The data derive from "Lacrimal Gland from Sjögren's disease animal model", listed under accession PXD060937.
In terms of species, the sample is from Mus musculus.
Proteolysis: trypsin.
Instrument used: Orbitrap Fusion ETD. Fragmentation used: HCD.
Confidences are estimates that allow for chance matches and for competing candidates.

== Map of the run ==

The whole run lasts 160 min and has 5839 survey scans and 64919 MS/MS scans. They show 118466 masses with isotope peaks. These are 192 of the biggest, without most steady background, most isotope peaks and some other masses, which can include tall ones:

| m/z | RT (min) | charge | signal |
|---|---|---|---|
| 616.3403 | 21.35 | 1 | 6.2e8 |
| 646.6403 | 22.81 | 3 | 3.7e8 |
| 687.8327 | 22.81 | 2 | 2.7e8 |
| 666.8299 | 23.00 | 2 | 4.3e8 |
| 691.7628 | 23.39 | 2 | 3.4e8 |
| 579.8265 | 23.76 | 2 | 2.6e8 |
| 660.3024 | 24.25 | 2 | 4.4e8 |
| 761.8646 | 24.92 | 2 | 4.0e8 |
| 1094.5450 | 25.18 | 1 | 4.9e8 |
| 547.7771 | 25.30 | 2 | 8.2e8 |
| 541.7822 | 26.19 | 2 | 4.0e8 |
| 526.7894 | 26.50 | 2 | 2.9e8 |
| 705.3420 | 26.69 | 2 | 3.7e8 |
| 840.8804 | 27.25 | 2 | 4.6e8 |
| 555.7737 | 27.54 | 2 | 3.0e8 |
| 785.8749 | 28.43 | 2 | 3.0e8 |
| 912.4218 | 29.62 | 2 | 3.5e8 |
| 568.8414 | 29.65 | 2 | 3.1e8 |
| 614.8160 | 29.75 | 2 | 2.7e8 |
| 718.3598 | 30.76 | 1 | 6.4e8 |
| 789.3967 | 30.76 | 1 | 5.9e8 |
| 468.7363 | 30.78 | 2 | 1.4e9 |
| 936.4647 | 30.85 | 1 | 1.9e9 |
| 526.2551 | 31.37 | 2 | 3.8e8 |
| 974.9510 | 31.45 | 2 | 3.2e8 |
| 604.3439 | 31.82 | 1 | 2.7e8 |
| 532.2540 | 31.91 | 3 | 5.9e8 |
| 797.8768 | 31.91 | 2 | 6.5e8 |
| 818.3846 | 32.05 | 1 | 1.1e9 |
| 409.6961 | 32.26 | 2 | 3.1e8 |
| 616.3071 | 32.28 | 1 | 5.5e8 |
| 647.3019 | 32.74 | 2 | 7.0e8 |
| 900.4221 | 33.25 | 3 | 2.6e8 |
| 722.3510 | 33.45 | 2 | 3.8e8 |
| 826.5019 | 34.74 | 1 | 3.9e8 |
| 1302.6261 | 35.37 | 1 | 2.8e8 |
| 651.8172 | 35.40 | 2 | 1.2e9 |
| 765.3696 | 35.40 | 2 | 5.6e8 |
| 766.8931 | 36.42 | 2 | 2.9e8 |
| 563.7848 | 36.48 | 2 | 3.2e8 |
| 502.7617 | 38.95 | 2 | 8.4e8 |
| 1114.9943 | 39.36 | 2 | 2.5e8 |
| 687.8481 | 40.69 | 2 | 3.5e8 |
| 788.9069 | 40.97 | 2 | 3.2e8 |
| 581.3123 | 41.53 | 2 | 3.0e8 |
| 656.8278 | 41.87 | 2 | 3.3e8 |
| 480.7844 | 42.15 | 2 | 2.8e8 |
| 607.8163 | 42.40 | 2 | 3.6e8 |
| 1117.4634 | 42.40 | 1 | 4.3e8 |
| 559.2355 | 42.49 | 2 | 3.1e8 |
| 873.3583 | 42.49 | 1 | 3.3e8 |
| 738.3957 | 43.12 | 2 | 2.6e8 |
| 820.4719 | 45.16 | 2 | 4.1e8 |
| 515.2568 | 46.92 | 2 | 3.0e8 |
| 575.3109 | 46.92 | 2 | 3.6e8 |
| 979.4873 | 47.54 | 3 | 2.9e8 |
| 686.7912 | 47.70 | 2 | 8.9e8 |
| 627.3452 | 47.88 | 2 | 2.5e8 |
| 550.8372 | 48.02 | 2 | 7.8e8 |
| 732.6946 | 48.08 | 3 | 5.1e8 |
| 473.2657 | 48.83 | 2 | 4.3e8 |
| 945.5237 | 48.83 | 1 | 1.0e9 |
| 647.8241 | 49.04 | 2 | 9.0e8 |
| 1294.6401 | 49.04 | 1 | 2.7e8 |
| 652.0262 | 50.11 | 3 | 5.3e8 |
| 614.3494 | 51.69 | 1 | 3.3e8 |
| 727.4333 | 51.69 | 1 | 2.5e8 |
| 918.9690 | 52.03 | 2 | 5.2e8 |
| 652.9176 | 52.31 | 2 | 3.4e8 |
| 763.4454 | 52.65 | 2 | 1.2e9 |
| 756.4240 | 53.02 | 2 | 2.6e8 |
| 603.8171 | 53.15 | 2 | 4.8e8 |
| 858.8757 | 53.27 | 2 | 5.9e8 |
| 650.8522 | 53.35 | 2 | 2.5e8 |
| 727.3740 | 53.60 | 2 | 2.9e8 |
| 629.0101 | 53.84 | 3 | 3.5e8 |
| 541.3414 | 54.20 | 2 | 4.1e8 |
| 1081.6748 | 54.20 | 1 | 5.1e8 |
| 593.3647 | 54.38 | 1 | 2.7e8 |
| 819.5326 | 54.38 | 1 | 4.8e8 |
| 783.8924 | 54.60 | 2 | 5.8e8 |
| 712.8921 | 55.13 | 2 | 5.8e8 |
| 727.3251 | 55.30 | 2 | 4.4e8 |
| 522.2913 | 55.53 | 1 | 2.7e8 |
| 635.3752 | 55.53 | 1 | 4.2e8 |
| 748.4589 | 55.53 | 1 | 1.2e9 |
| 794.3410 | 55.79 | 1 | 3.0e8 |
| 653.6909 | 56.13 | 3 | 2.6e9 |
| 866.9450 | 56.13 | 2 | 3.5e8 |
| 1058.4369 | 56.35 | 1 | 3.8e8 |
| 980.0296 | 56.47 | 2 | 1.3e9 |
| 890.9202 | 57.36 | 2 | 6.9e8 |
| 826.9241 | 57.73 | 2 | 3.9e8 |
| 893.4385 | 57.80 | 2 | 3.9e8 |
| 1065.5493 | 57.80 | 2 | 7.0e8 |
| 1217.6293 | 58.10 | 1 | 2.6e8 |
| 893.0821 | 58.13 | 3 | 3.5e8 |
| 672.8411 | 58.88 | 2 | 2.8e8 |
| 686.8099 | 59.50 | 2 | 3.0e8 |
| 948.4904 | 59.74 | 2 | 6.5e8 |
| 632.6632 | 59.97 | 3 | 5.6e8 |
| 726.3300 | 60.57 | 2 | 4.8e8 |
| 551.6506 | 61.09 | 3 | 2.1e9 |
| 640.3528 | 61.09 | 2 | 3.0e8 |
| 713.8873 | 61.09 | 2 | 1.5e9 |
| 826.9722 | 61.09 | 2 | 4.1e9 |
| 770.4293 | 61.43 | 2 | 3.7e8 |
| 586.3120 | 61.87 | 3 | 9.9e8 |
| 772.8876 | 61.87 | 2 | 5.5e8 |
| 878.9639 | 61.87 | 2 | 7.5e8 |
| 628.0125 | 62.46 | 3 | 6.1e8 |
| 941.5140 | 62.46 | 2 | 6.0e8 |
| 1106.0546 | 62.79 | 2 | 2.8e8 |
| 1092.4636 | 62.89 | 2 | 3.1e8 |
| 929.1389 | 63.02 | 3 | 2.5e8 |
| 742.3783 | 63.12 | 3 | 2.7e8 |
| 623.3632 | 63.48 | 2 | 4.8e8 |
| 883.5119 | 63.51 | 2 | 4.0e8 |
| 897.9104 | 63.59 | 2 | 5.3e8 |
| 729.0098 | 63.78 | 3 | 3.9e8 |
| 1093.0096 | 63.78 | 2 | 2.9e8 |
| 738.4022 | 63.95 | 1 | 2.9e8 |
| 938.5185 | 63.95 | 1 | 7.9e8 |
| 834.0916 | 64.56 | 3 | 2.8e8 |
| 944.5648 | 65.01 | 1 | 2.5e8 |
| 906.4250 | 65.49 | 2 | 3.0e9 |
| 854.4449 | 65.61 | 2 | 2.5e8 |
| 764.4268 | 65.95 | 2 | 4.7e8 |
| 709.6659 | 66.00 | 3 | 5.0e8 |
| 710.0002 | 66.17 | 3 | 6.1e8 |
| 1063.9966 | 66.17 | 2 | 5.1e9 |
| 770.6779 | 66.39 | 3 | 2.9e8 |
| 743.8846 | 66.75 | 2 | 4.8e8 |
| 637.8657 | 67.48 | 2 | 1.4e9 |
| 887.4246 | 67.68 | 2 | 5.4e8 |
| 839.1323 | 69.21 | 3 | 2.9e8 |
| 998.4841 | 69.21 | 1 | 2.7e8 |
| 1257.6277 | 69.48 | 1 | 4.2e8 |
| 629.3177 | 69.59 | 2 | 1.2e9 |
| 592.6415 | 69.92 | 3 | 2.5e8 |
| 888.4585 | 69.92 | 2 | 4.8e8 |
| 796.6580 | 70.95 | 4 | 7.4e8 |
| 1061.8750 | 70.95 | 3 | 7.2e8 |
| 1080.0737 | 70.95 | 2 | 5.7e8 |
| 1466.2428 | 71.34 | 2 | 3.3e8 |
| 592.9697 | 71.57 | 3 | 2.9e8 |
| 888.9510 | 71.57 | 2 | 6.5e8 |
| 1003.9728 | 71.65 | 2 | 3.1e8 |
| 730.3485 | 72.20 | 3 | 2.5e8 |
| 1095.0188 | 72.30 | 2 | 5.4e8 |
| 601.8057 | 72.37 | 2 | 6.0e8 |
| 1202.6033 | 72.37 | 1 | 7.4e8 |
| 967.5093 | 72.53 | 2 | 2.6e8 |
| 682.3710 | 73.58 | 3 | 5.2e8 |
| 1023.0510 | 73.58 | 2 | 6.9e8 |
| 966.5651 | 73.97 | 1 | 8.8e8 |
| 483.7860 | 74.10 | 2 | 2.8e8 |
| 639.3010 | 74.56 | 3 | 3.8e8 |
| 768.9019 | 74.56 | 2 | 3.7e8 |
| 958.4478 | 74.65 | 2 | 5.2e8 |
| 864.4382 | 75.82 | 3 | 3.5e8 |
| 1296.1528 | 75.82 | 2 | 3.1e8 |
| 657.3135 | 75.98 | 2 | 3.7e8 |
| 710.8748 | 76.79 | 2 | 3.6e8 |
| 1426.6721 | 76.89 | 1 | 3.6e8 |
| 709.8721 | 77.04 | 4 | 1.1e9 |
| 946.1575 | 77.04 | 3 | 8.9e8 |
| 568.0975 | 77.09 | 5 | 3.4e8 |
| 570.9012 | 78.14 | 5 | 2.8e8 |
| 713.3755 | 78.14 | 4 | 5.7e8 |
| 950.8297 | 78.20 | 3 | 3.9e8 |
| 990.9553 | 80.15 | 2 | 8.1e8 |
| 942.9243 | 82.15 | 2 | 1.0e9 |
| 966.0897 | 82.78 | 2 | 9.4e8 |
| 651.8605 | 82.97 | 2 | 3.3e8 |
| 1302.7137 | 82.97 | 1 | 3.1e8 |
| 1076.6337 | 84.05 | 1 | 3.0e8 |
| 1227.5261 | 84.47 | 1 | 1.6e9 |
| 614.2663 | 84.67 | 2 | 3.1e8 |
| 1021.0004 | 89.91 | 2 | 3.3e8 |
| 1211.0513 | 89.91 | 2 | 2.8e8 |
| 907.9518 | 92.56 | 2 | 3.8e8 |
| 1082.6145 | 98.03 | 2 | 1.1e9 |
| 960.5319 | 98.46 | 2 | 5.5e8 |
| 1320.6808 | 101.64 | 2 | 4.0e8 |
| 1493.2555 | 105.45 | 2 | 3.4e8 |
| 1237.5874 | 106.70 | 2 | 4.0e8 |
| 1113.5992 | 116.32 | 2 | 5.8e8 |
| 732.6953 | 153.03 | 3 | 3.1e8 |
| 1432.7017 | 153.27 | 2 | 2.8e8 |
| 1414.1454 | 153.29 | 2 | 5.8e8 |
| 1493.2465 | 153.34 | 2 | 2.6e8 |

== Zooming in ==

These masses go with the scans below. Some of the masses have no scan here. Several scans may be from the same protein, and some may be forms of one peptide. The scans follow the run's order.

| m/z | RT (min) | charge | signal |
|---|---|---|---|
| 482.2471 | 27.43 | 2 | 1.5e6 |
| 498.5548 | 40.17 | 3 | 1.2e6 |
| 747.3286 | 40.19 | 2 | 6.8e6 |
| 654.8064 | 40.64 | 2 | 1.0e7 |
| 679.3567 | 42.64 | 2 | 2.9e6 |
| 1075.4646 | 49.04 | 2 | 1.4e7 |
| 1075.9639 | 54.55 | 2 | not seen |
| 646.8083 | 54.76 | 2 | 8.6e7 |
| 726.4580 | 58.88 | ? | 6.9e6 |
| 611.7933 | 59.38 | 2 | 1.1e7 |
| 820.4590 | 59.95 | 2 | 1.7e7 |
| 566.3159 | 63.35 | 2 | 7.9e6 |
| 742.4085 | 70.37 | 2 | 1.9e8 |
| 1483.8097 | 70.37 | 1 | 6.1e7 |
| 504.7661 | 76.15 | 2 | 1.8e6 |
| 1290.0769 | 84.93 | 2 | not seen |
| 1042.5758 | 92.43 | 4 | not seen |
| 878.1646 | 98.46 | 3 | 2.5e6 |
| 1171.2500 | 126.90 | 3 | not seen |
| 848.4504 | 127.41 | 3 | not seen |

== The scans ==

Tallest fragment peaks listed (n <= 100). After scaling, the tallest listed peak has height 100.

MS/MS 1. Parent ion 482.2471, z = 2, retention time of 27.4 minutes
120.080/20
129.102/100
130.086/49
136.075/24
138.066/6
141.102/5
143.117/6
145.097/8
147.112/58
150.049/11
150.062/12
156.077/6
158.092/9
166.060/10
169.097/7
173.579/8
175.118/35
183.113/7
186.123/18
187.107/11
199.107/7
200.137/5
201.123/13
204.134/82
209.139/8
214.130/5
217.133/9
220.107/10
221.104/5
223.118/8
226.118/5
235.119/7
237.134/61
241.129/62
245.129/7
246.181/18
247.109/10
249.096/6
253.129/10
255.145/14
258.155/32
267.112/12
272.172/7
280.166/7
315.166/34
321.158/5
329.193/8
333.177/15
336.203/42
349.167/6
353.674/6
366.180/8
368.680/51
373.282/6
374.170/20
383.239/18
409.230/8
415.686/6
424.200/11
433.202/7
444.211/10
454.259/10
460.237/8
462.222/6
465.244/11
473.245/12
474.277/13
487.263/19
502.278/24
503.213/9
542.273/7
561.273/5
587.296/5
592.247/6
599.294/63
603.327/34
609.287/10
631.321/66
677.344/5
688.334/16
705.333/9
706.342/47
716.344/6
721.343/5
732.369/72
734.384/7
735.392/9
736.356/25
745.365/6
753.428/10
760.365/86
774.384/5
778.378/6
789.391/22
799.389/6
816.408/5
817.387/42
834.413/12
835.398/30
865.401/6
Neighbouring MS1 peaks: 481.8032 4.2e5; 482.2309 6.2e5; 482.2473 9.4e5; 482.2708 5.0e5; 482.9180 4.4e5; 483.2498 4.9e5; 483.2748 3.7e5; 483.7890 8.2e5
Interpreted peaks:
120.08	imm F
129.10	y1-18
130.09	y1-17
147.11	y1
186.12	y2-18
187.11	y2-17
204.13	y2
241.13	b2-17
258.16	b2
315.17	y3-18
333.18	y3
353.67	y6(2+)
374.17	internal PFE
444.21	y4-18
462.22	y4
473.25	precursor-18(2+)
502.28	b4
503.21	internal PFEE
603.33	a5
609.29	y5
631.32	b5
688.33	y6-18
706.34	y6
732.37	a6
760.37	b6
789.39	a7
817.39	b7
Putative peptide: TRPFEEGK
Chance of being right: 99%
From: Golgi reassembly-stacking protein 2 (Gorasp2, Q99JX3)

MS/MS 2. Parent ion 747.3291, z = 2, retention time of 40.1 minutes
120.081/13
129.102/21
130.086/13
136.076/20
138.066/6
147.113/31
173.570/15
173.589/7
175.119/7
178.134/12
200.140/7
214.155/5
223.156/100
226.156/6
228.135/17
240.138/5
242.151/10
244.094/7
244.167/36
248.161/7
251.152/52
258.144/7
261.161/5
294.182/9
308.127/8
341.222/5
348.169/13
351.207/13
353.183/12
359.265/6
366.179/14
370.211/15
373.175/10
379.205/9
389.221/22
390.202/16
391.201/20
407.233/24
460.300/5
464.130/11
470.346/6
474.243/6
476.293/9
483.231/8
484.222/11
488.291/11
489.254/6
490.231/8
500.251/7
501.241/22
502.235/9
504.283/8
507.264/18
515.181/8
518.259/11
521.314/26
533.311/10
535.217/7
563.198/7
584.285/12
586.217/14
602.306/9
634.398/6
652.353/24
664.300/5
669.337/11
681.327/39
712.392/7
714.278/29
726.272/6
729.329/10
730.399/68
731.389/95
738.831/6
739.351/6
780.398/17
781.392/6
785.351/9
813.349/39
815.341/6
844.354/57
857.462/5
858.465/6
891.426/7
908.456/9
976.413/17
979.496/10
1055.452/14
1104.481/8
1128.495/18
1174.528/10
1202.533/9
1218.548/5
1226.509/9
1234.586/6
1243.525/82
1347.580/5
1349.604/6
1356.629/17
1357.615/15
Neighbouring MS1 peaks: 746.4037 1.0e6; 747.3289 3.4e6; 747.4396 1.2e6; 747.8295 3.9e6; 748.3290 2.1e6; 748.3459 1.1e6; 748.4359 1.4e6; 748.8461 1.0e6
Interpreted peaks:
129.10	y1-18
130.09	y1-17
136.08	imm Y
147.11	y1
223.16	a2
251.15	b2
258.14	y2-18
348.17	b3-18
366.18	b3
373.18	y3-17
390.20	y3
391.20	internal QVY
464.13	internal DC(mmts)AQ
500.25	y4-18
501.24	y4-17
515.18	b4
518.26	y4
586.22	b5
664.30	y5-17
681.33	y5
714.28	b6
738.83	precursor-17(2+)
780.40	y6
785.35	a7
813.35	b7
891.43	y7-17
908.46	y7
976.41	b8
979.50	y8
1104.48	b9
1128.50	y9
1226.51	y10-17
1243.53	y10
Putative peptide: HIDC(mmts)AQVYQNEK
Chance of being right: 99%
From: Aldo-keto reductase family 1 member B1 (Akr1b1, P45376)

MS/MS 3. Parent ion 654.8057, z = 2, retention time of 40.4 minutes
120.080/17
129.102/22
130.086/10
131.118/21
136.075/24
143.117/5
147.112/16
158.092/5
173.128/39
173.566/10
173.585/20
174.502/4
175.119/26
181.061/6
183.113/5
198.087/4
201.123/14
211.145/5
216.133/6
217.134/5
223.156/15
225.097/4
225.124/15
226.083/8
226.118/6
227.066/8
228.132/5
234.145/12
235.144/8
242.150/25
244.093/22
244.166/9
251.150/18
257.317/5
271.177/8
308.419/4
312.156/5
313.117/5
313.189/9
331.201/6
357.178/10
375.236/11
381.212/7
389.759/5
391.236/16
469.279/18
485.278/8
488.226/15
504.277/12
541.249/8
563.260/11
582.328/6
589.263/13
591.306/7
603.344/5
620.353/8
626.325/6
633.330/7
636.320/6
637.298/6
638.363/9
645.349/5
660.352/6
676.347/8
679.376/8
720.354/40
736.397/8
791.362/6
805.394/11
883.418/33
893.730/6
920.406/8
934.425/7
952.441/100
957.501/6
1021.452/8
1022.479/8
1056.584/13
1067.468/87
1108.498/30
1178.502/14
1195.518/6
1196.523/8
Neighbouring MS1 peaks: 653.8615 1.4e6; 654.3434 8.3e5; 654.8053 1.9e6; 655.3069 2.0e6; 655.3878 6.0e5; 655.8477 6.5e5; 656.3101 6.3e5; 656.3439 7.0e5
Interpreted peaks:
158.09	y1-17
173.13	a2
175.12	y1
183.11	b2-18
201.12	b2
488.23	y3-18
563.26	y4
676.35	y5
805.39	y6
920.41	y7
1021.45	y8
1108.50	y9
Putative peptide: SLSTDELGW(ox)ER
Chance of being right: 70%
From: Lipocalin 11 (Lcn11, A2BHR2), if the peptide is right

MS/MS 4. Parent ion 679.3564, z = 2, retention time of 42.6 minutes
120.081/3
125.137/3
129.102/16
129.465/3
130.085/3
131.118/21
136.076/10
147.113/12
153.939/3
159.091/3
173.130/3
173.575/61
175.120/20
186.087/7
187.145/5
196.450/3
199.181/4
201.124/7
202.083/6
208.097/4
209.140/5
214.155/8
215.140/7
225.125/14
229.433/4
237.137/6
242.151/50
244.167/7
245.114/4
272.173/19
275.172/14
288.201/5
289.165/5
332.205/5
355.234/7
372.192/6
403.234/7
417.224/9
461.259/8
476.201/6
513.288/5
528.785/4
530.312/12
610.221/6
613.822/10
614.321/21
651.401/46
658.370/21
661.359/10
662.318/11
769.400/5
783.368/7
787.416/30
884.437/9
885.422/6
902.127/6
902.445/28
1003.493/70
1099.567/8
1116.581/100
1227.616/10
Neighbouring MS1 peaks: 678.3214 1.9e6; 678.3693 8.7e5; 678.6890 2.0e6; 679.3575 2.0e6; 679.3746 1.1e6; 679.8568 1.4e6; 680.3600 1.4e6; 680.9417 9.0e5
Interpreted peaks:
175.12	y1
187.15	internal LT-28
214.16	a2
215.14	internal LT
225.13	b2-17
242.15	b2
289.17	y2
355.23	b3
417.22	y3
513.29	y4-17
530.31	y4
613.82	y10-18(2+)
658.37	y5
769.40	y6-18
787.42	y6
884.44	y7-18
885.42	y7-17
902.45	y7
1003.49	y8
1116.58	y9
1227.62	y10-17
Putative peptide: LQLTDEQLQNR
Chance of being right: 99%
From: von Willebrand factor A domain-containing protein 8 (Vwa8, Q8CC88)

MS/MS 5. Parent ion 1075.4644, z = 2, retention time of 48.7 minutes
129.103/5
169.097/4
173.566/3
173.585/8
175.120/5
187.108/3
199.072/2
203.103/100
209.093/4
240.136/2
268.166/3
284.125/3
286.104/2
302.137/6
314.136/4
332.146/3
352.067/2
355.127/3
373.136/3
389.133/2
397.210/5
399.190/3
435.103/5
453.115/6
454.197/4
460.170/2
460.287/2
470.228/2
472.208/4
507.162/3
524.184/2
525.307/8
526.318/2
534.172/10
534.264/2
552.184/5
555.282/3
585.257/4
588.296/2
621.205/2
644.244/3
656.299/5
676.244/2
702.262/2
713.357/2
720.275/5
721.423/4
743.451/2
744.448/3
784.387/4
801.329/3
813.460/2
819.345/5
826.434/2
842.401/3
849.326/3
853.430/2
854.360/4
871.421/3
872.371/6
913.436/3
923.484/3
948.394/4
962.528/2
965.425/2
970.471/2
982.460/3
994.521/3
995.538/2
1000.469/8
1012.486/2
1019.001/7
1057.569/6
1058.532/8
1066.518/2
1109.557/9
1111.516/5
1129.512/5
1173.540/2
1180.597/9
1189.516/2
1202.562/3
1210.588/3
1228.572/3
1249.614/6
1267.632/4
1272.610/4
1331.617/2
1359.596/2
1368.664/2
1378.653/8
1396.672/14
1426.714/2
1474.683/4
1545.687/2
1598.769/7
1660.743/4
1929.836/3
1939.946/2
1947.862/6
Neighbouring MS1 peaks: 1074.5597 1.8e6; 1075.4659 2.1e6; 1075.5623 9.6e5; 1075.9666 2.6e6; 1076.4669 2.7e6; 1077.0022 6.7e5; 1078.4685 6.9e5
Interpreted peaks:
169.10	b2-18
187.11	b2
203.10	y2
268.17	internal PAV
284.13	b3-18
302.14	b3
314.14	y3-18
332.15	y3
352.07	internal SDC(mmts)
373.14	internal DADA
389.13	internal SDAD
397.21	internal PAVE
399.19	internal PVSD
453.12	internal SDC(mmts)T
470.23	internal PVSDA
472.21	y5-18
525.31	internal PAVEK
534.17	b5-18
552.18	b5
585.26	internal PVSDAD
702.26	b7-18
720.28	b7
801.33	b8-18
819.35	b8
948.39	b9
965.43	b19-18(2+)
1173.54	b11
1202.56	y12
1272.61	b12
1331.62	y13
1474.68	b14
1545.69	b15
1598.77	y16
1660.74	b16
1929.84	b19-18
1947.86	b19
Putative peptide: VSDC(mmts)TPAVEKPVSDADASEPS
Chance of being right: 99%
From: Golgi reassembly-stacking protein 2 (Gorasp2, Q99JX3)

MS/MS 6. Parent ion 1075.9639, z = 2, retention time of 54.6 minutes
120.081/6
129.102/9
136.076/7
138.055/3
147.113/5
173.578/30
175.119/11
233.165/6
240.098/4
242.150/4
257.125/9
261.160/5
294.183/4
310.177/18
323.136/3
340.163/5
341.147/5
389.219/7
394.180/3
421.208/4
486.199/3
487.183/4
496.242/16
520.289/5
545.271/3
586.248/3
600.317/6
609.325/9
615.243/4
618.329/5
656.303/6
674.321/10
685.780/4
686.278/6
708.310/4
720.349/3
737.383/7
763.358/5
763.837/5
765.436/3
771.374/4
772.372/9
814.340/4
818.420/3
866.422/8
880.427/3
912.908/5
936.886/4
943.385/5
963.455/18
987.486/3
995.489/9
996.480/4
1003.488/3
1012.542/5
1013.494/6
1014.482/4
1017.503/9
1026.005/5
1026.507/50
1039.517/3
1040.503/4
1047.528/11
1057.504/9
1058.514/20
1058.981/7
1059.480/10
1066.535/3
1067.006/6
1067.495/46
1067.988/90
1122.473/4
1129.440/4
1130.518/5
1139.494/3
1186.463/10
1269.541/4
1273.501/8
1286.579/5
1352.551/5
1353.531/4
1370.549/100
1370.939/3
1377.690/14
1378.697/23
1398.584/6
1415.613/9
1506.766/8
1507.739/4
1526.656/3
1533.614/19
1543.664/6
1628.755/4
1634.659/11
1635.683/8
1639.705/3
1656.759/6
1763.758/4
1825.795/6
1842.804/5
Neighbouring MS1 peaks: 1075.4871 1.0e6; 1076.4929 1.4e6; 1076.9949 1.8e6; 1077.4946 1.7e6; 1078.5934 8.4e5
Interpreted peaks:
120.08	imm F
136.08	imm Y
175.12	y1
233.17	a2
261.16	b2
389.22	b3
487.18	y3
600.32	b5-18
615.24	y4
618.33	b5
685.78	y12(2+)
686.28	y5
814.34	y6
936.89	y16-18(2+)
943.39	y7
1129.44	y9
1186.46	y10
1273.50	y11
1352.55	y12-18
1353.53	y12-17
1370.55	y12
1533.61	y13
1634.66	y14
Putative peptide: FIQQTYPSGGEEQAQYC(mmts)R
Chance of being right: 99%
From: Programmed cell death 6-interacting protein (Pdcd6ip, Q9WU78)

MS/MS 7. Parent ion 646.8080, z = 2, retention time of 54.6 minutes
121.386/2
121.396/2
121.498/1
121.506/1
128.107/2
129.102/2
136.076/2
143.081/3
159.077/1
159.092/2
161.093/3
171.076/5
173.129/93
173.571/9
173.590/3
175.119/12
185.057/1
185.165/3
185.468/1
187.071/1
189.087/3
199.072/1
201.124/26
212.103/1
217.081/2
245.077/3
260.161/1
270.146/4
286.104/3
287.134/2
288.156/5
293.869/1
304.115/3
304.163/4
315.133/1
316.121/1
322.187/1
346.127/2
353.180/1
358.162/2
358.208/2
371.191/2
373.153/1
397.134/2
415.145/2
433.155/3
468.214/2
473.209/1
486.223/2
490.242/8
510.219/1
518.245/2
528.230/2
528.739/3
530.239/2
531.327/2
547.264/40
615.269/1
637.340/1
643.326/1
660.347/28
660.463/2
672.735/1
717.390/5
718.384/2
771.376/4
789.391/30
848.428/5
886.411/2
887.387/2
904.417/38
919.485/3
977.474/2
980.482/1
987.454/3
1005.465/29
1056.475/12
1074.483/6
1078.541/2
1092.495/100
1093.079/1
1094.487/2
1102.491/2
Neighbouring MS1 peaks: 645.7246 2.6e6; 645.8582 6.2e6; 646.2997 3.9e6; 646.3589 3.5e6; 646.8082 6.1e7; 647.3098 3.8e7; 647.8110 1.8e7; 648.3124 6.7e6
Interpreted peaks:
159.09	imm W
161.09	internal ST-28
171.08	internal ST-18
173.13	a2
175.12	y1
189.09	internal ST
199.07	internal TD-18
201.12	b2
217.08	internal TD
245.08	internal DE
260.16	a3
270.15	b3-18
286.10	internal STD-18
287.13	y2-17
288.16	b3
304.12	internal STD
304.16	y2
346.13	internal TDE
358.16	internal DEL
371.19	b4-18
373.15	internal GWE
433.16	internal STDE
486.22	b5-18
490.24	y3
530.24	y4-17
547.26	y4
615.27	b6-18
643.33	y5-17
660.35	y5
771.38	y6-18
789.39	y6
886.41	y7-18
887.39	y7-17
904.42	y7
987.45	y8-18
1005.47	y8
1074.48	y9-18
1092.50	y9
Putative peptide: SLSTDELGWER
Chance of being right: 99%
From: Lipocalin 11 (Lcn11, A2BHR2)

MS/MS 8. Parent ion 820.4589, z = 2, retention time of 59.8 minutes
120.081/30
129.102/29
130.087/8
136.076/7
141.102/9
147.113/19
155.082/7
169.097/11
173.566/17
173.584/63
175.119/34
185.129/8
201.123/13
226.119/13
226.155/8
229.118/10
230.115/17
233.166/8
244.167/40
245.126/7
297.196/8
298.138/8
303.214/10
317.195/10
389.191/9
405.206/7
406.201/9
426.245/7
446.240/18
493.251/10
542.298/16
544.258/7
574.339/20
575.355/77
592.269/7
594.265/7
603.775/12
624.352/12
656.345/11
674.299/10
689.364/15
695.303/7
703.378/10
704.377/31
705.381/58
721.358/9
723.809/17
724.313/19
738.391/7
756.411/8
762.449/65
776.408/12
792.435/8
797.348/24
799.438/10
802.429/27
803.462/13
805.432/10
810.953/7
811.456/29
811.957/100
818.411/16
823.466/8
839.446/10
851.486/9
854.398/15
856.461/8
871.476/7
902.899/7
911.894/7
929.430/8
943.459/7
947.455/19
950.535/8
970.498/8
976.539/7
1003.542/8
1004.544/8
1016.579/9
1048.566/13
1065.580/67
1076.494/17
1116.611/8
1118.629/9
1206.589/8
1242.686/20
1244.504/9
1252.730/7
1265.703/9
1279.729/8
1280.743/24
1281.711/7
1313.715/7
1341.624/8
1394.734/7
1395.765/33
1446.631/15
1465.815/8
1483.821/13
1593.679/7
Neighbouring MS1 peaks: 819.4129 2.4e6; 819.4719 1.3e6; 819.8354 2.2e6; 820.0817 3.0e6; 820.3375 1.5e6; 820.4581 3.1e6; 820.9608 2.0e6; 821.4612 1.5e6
Interpreted peaks:
175.12	y1
245.13	y2-17
426.25	b8(2+)
575.36	y5
624.35	b6
705.38	y13-17(2+)
721.36	b7-17
738.39	b7
811.46	precursor-18(2+)
811.96	precursor-17(2+)
851.49	b8
950.54	b9
1016.58	y9
1048.57	b10-17
1065.58	b10
1242.69	y11
1265.70	b12
1313.72	y12
1465.82	b14
1483.82	y14
Putative peptide: RGIAPENIVDLSLSR
Chance of being right: 99%
From: Lipocalin 11 (Lcn11, A2BHR2)

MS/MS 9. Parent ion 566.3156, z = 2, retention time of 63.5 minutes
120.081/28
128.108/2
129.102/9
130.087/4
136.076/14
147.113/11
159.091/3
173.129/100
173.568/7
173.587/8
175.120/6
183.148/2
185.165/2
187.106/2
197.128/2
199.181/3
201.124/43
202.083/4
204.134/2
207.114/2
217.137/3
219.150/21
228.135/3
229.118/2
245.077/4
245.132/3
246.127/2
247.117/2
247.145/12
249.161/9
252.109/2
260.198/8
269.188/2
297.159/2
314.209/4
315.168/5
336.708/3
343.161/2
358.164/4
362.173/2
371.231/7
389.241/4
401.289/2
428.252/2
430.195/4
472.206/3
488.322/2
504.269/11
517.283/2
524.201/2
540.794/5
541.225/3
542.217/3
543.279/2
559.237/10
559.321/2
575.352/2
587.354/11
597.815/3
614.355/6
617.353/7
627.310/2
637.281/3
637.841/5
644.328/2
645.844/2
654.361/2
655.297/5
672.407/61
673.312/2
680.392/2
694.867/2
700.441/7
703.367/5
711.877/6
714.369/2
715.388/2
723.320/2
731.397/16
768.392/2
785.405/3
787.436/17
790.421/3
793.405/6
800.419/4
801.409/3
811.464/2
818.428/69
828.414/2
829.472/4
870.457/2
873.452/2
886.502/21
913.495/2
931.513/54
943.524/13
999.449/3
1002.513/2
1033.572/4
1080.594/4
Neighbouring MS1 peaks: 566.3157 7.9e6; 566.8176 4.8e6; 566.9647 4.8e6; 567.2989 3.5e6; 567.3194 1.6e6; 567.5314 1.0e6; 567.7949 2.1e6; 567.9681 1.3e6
Interpreted peaks:
129.10	y1-18
130.09	y1-17
147.11	y1
173.13	a2
201.12	b2
202.08	internal SN
228.14	internal NL
229.12	internal LD
245.08	internal DE
260.20	y2
297.16	internal LSN-18
314.21	b3
315.17	internal LSN
343.16	internal NLD
358.16	internal LDE
371.23	y3-18
389.24	y3
428.25	internal LLSN
430.20	internal SNLD
472.21	internal NLDE
504.27	y4
617.35	y5
714.37	y6-17
731.40	y6
800.42	y7-18
801.41	y7-17
818.43	y7
913.50	y8-18
931.51	y8
Putative peptide: SLLSNLDEIK
Chance of being right: 99%
From: Programmed cell death 6-interacting protein (Pdcd6ip, Q9WU78)

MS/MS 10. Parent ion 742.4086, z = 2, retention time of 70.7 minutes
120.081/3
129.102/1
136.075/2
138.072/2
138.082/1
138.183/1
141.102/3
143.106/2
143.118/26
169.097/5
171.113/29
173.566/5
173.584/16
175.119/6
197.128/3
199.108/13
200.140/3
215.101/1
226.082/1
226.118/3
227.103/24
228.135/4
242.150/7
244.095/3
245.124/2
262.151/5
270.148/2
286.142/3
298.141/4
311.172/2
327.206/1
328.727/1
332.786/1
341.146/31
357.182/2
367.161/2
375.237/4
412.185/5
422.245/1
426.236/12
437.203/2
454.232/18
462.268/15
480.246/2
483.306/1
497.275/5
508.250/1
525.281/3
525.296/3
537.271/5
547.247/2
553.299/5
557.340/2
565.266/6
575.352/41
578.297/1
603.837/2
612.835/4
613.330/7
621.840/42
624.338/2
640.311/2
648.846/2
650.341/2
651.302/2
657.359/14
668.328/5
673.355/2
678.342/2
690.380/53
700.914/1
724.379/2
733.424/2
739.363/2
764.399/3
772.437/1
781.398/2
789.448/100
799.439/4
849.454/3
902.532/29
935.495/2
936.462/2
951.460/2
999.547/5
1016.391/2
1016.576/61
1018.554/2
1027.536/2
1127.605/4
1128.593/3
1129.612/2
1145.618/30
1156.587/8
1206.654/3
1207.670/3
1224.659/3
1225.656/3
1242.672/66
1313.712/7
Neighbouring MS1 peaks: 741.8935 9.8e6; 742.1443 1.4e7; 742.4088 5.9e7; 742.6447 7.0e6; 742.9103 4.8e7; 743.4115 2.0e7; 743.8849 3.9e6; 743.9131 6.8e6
Relative to scan 8, the neutral mass is about 156.10 Da lighter. Recurring here: that scan's y1, y5, y9, y11 and y12.
Interpreted peaks:
141.10	internal AP-28
143.12	a2
169.10	internal AP
171.11	b2
175.12	y1
199.11	internal PE-28
200.14	internal NI-28
215.10	internal VD
226.08	internal EN-18
227.10	internal PE
228.14	internal NI
242.15	b3
244.10	internal EN
245.12	y2-17
262.15	y2
298.14	internal APE
327.21	internal NIV
341.15	internal PEN
375.24	y3
412.19	internal APEN
454.23	internal PENI
462.27	y4
553.30	internal PENIV
557.34	y5-18
565.27	b6-17
575.35	y5
612.84	y11-18(2+)
613.33	y11-17(2+)
621.84	y11(2+)
648.85	y12-17(2+)
657.36	y12(2+)
668.33	internal PENIVD
673.36	y6-17
678.34	b7-17
690.38	y6
789.45	y7
902.53	y8
999.55	y9-17
1016.58	y9
1127.61	y10-18
1128.59	y10-17
1145.62	y10
1224.66	y11-18
1225.66	y11-17
1242.67	y11
1313.71	y12
Putative peptide: GIAPENIVDLSLSR
Chance of being right: 99%
From: Lipocalin 11 (Lcn11, A2BHR2)

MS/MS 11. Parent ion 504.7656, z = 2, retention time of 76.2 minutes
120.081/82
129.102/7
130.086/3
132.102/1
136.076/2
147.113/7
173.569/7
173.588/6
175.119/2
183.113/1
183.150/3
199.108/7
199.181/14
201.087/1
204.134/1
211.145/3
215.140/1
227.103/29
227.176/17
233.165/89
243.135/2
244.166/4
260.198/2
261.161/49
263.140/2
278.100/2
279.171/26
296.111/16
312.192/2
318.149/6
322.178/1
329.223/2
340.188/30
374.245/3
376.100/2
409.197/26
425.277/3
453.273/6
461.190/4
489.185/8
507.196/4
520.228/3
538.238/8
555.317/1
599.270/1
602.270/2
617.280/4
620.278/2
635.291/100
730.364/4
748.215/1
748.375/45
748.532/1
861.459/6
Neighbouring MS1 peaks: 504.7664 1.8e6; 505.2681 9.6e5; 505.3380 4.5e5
Interpreted peaks:
120.08	imm F
129.10	y1-18
130.09	y1-17
147.11	y1
183.15	internal IP-28
199.11	internal PE-28
199.18	internal LI-28
211.15	internal IP
215.14	internal EL-28
227.10	internal PE
227.18	internal LI
233.17	a2
243.14	internal EL
261.16	b2
278.10	y2-18
296.11	y2
318.15	y5(2+)
322.18	internal IPE-18
340.19	internal IPE
374.25	b3
409.20	y3
453.27	internal LIPE
489.19	internal PELC(mmts)
520.23	y4-18
538.24	y4
617.28	y5-18
635.29	y5
730.36	y6-18
748.38	y6
861.46	y7
Putative peptide: FLIPELC(mmts)K
Chance of being right: 99%
From: Methylthioribulose-1-phosphate dehydratase (Apip, Q9WVQ5)

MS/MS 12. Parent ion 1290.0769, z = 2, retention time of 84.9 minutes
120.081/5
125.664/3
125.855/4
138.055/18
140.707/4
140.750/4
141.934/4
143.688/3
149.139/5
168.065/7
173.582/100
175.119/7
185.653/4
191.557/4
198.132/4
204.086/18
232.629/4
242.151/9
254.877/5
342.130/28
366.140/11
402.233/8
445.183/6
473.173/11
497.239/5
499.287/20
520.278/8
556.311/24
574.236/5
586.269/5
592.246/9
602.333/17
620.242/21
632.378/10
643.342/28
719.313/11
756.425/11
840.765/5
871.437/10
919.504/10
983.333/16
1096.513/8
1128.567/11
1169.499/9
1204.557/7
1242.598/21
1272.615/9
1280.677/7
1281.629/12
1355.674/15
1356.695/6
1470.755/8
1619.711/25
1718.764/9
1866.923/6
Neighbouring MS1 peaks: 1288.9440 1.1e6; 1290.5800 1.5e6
Interpreted peaks:
120.08	imm F
242.15	b2
342.13	internal PED
402.23	y4
473.17	internal PEDM
499.29	y5
556.31	y6
620.24	internal PEDMF
643.34	y7
756.43	y8
871.44	y9
1128.57	y11
1169.50	y21(2+)
1242.60	y12
1355.67	y13
1619.71	y15
1718.76	y16
Putative peptide: IQPEDMFVC(mmts)DINEQDISGPPASK
Chance of being right: 99%
From: Methylthioribulose-1-phosphate dehydratase (Apip, Q9WVQ5)

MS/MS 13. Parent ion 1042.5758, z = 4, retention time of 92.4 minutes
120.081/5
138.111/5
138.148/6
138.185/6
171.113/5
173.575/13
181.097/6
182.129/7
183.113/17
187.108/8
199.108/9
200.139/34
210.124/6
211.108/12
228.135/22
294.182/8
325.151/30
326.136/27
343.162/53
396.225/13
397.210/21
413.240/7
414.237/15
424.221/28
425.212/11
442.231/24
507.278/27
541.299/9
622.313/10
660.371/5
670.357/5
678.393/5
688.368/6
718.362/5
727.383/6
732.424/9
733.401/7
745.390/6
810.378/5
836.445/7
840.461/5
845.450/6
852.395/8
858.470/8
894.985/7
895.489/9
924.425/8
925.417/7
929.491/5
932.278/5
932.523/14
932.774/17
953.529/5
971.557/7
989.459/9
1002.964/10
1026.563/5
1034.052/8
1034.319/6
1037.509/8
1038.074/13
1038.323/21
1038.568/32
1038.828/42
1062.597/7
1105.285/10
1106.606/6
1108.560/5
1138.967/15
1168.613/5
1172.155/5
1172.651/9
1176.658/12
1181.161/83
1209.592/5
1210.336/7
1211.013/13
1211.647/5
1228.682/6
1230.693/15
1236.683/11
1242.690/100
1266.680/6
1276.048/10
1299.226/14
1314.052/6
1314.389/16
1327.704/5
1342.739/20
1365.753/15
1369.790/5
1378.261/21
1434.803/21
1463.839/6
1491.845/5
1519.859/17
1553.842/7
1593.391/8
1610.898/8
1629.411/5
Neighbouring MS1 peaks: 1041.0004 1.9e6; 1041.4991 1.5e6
Interpreted peaks:
120.08	imm F
171.11	internal GI
181.10	internal PT-18
199.11	internal PT
200.14	a2
210.12	b2-18
211.11	b2-17
228.14	b2
325.15	b3-18
326.14	b3-17
343.16	b3
413.24	internal PTLT
414.24	a4
424.22	b4-18
442.23	b4
507.28	y5
541.30	internal PTLTGA
836.45	b8-18
845.45	b17-18(2+)
852.40	y8
894.99	b18-18(2+)
895.49	y25(3+)
989.46	y9
1038.07	precursor-18(4+)
1038.32	precursor-17(4+)
1038.57	precursor-17(4+) iso1
1038.83	precursor-17(4+) iso2
1062.60	y30(3+)
1105.29	y32(3+)
1138.97	y33(3+)
1168.61	b12-18
1172.16	y22-18(2+)
1172.65	y22-17(2+)
1176.66	y34(3+)
1181.16	y22(2+)
1210.34	y35(3+)
1230.69	y23(2+)
1242.69	y36(3+)
1299.23	y24(2+)
1314.05	y38(3+)
1314.39	y38(3+) iso1
1342.74	y25(2+)
1378.26	y26(2+)
1434.80	y27(2+)
1519.86	y29(2+)
1593.39	y30(2+)
Putative peptide: QVDVPTLTGAFGILASHVPTLQVLRPGLVVVHTEDGTTTK
Chance of being right: 99%
From: ATP synthase F(1) complex subunit delta, mitochondrial (Atp5f1d, Q9D3D9)

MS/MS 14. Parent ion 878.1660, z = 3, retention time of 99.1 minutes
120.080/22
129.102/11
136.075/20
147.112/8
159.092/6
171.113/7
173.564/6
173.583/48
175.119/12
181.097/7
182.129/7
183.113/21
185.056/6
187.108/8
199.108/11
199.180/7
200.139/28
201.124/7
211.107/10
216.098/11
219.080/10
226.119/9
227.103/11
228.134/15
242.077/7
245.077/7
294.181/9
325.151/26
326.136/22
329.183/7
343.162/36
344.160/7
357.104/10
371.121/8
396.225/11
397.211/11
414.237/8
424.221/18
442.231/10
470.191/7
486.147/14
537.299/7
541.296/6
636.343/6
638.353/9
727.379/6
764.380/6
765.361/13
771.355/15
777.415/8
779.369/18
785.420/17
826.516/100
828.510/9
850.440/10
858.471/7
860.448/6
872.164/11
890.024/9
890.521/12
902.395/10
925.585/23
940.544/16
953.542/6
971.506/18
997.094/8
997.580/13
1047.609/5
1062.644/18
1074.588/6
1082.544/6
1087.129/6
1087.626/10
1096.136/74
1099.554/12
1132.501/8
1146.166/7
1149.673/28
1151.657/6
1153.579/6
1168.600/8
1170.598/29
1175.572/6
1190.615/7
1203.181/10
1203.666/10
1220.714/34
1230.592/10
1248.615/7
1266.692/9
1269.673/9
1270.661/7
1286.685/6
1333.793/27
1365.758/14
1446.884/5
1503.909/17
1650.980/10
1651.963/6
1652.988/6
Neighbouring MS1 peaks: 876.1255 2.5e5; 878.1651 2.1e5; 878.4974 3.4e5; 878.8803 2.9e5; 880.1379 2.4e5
Compared with scan 13, the neutral mass is about 1534.80 Da lighter. The peaks in common include scan 13's b2, b3 and b4.
Interpreted peaks:
120.08	imm F
171.11	internal GI
175.12	y1
181.10	internal PT-18
199.11	internal PT
200.14	a2
211.11	b2-17
228.13	b2
325.15	b3-18
326.14	b3-17
343.16	b3
414.24	a4
424.22	b4-18
442.23	b4
541.30	internal PTLTGA
826.52	y7
872.16	precursor-18(3+)
890.02	y17(2+)
890.52	y17(2+) iso1
925.59	y8
940.54	y18(2+)
997.09	y19(2+)
1047.61	y20(2+)
1062.64	y9
1087.13	y21-18(2+)
1087.63	y21-17(2+)
1096.14	y21(2+)
1149.67	y10
1168.60	b12-18
1203.18	y23(2+)
1220.71	y11
1333.79	y12
1446.88	y13
1503.91	y14
1650.98	y15
Putative peptide: QVDVPTLTGAFGILASHVPTLQVLR
Chance of being right: 99%
From: ATP synthase F(1) complex subunit delta, mitochondrial (Atp5f1d, Q9D3D9)

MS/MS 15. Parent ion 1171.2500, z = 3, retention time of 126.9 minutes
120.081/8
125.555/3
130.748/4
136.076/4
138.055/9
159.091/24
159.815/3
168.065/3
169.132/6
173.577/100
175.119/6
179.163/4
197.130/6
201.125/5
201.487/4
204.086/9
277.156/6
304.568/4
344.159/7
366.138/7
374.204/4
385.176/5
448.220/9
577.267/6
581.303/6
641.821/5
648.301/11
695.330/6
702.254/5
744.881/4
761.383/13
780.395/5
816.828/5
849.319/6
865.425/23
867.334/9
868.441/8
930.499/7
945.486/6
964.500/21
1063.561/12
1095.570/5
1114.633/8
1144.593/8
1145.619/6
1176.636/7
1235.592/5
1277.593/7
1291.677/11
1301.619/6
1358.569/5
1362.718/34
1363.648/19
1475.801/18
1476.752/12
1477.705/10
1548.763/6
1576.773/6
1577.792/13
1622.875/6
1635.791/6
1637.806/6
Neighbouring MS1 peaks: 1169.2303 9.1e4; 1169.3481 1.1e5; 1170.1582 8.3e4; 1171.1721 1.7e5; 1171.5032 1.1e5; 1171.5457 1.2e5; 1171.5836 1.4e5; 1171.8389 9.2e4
Interpreted peaks:
136.08	imm Y
159.09	imm W
277.16	b2
374.20	b3
385.18	internal PSAE
448.22	y3
577.27	y4
581.30	y10(2+)
648.30	y5
761.38	y6
865.43	y16-18(2+)
945.49	y8
1144.59	b11
1363.65	y12
1576.77	b15
Putative peptide: YIPVPSAESLSPYTAWISAISDTDALLAEWDK as its M+2 isotope
Chance of being right: 90%
From: von Willebrand factor A domain-containing protein 8 (Vwa8, Q8CC88)

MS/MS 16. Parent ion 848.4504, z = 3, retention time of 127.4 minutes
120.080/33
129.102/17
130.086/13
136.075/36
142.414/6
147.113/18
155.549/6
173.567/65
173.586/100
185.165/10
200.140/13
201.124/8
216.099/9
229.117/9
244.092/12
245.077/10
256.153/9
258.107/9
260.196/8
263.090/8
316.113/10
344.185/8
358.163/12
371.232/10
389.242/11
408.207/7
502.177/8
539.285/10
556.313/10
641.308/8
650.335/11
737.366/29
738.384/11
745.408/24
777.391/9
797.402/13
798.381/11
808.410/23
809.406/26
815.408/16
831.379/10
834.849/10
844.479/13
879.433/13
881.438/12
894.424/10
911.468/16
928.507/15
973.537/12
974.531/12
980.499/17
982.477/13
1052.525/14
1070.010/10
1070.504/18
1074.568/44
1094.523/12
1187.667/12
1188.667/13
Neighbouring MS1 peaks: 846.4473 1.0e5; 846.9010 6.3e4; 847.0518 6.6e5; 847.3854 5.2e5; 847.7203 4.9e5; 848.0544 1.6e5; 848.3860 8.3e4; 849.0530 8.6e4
Interpreted peaks:
129.10	y1-18
130.09	y1-17
147.11	y1
200.14	a2
260.20	y2
316.11	internal DEA
344.19	internal LTE
358.16	internal LDE
371.23	y3-18
389.24	y3
539.29	b5-17
556.31	b5
745.41	y6
797.40	b7-18
798.38	b7-17
808.41	y14(2+)
815.41	b7
844.48	y7
911.47	b8-17
928.51	b8
973.54	y8
1074.57	y9
1187.67	y10
1188.67	y10 iso1
Putative peptide: QVNTLMQLLDEALTEVDQIELK
Chance of being right: 99%
From: Exocyst complex component 1 (Exoc1, Q8R3S6)

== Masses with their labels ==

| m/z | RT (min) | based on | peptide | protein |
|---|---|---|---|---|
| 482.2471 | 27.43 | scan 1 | TRPFEEGK | Gorasp2 |
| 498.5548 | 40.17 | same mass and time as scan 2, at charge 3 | HIDC(mmts)AQVYQNEK | Akr1b1 |
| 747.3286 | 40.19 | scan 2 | HIDC(mmts)AQVYQNEK | Akr1b1 |
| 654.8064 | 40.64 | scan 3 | SLSTDELGW(ox)ER (uncertain) | Lcn11, if the peptide is right |
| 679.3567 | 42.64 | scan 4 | LQLTDEQLQNR | Vwa8 |
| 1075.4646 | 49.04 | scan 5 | VSDC(mmts)TPAVEKPVSDADASEPS | Gorasp2 |
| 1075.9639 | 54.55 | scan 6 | FIQQTYPSGGEEQAQYC(mmts)R | Pdcd6ip |
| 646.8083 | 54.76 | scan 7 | SLSTDELGWER | Lcn11 |
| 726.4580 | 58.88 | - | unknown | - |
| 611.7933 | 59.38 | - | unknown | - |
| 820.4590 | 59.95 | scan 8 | RGIAPENIVDLSLSR | Lcn11 |
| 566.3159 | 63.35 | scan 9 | SLLSNLDEIK | Pdcd6ip |
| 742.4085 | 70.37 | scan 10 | GIAPENIVDLSLSR | Lcn11 |
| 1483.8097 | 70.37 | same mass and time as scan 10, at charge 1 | GIAPENIVDLSLSR | Lcn11 |
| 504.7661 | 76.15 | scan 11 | FLIPELC(mmts)K | Apip |
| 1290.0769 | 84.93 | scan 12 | IQPEDMFVC(mmts)DINEQDISGPPASK | Apip |
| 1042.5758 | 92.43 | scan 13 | QVDVPTLTGAFGILASHVPTLQVLRPGLVVVHTEDGTTTK | Atp5f1d |
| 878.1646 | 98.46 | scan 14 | QVDVPTLTGAFGILASHVPTLQVLR | Atp5f1d |
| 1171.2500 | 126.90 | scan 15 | YIPVPSAESLSPYTAWISAISDTDALLAEWDK as its M+2 isotope | Vwa8 |
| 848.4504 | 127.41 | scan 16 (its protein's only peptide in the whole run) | QVNTLMQLLDEALTEVDQIELK | Exoc1 (rests on one peptide) |

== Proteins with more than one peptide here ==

- Scans 1 and 5: 2 peptides of Golgi reassembly-stacking protein 2 (Gorasp2, Q99JX3). These scans cover residues 204-211 and 431-451 of its 451 residues.
- Scans 4 and 15: 2 peptides of von Willebrand factor A domain-containing protein 8 (Vwa8, Q8CC88). These scans cover residues 556-566 and 1464-1495 of its 1905 residues.
- Scans 6 and 9: 2 peptides of Programmed cell death 6-interacting protein (Pdcd6ip, Q9WU78). These scans cover residues 24-41 and 554-563 of its 869 residues.
- Scans 7, 8 and 10: 3 peptides of Lipocalin 11 (Lcn11, A2BHR2). These scans cover residues 141-151 and 159-173 of its 178 residues. Scan 3 may belong here too.
- Scans 11 and 12: 2 peptides of Methylthioribulose-1-phosphate dehydratase (Apip, Q9WVQ5). These scans cover residues 25-32 and 67-89 of its 241 residues.
- Scans 13 and 14: 2 peptides of ATP synthase F(1) complex subunit delta, mitochondrial (Atp5f1d, Q9D3D9). These scans cover residues 57-96 of its 168 residues.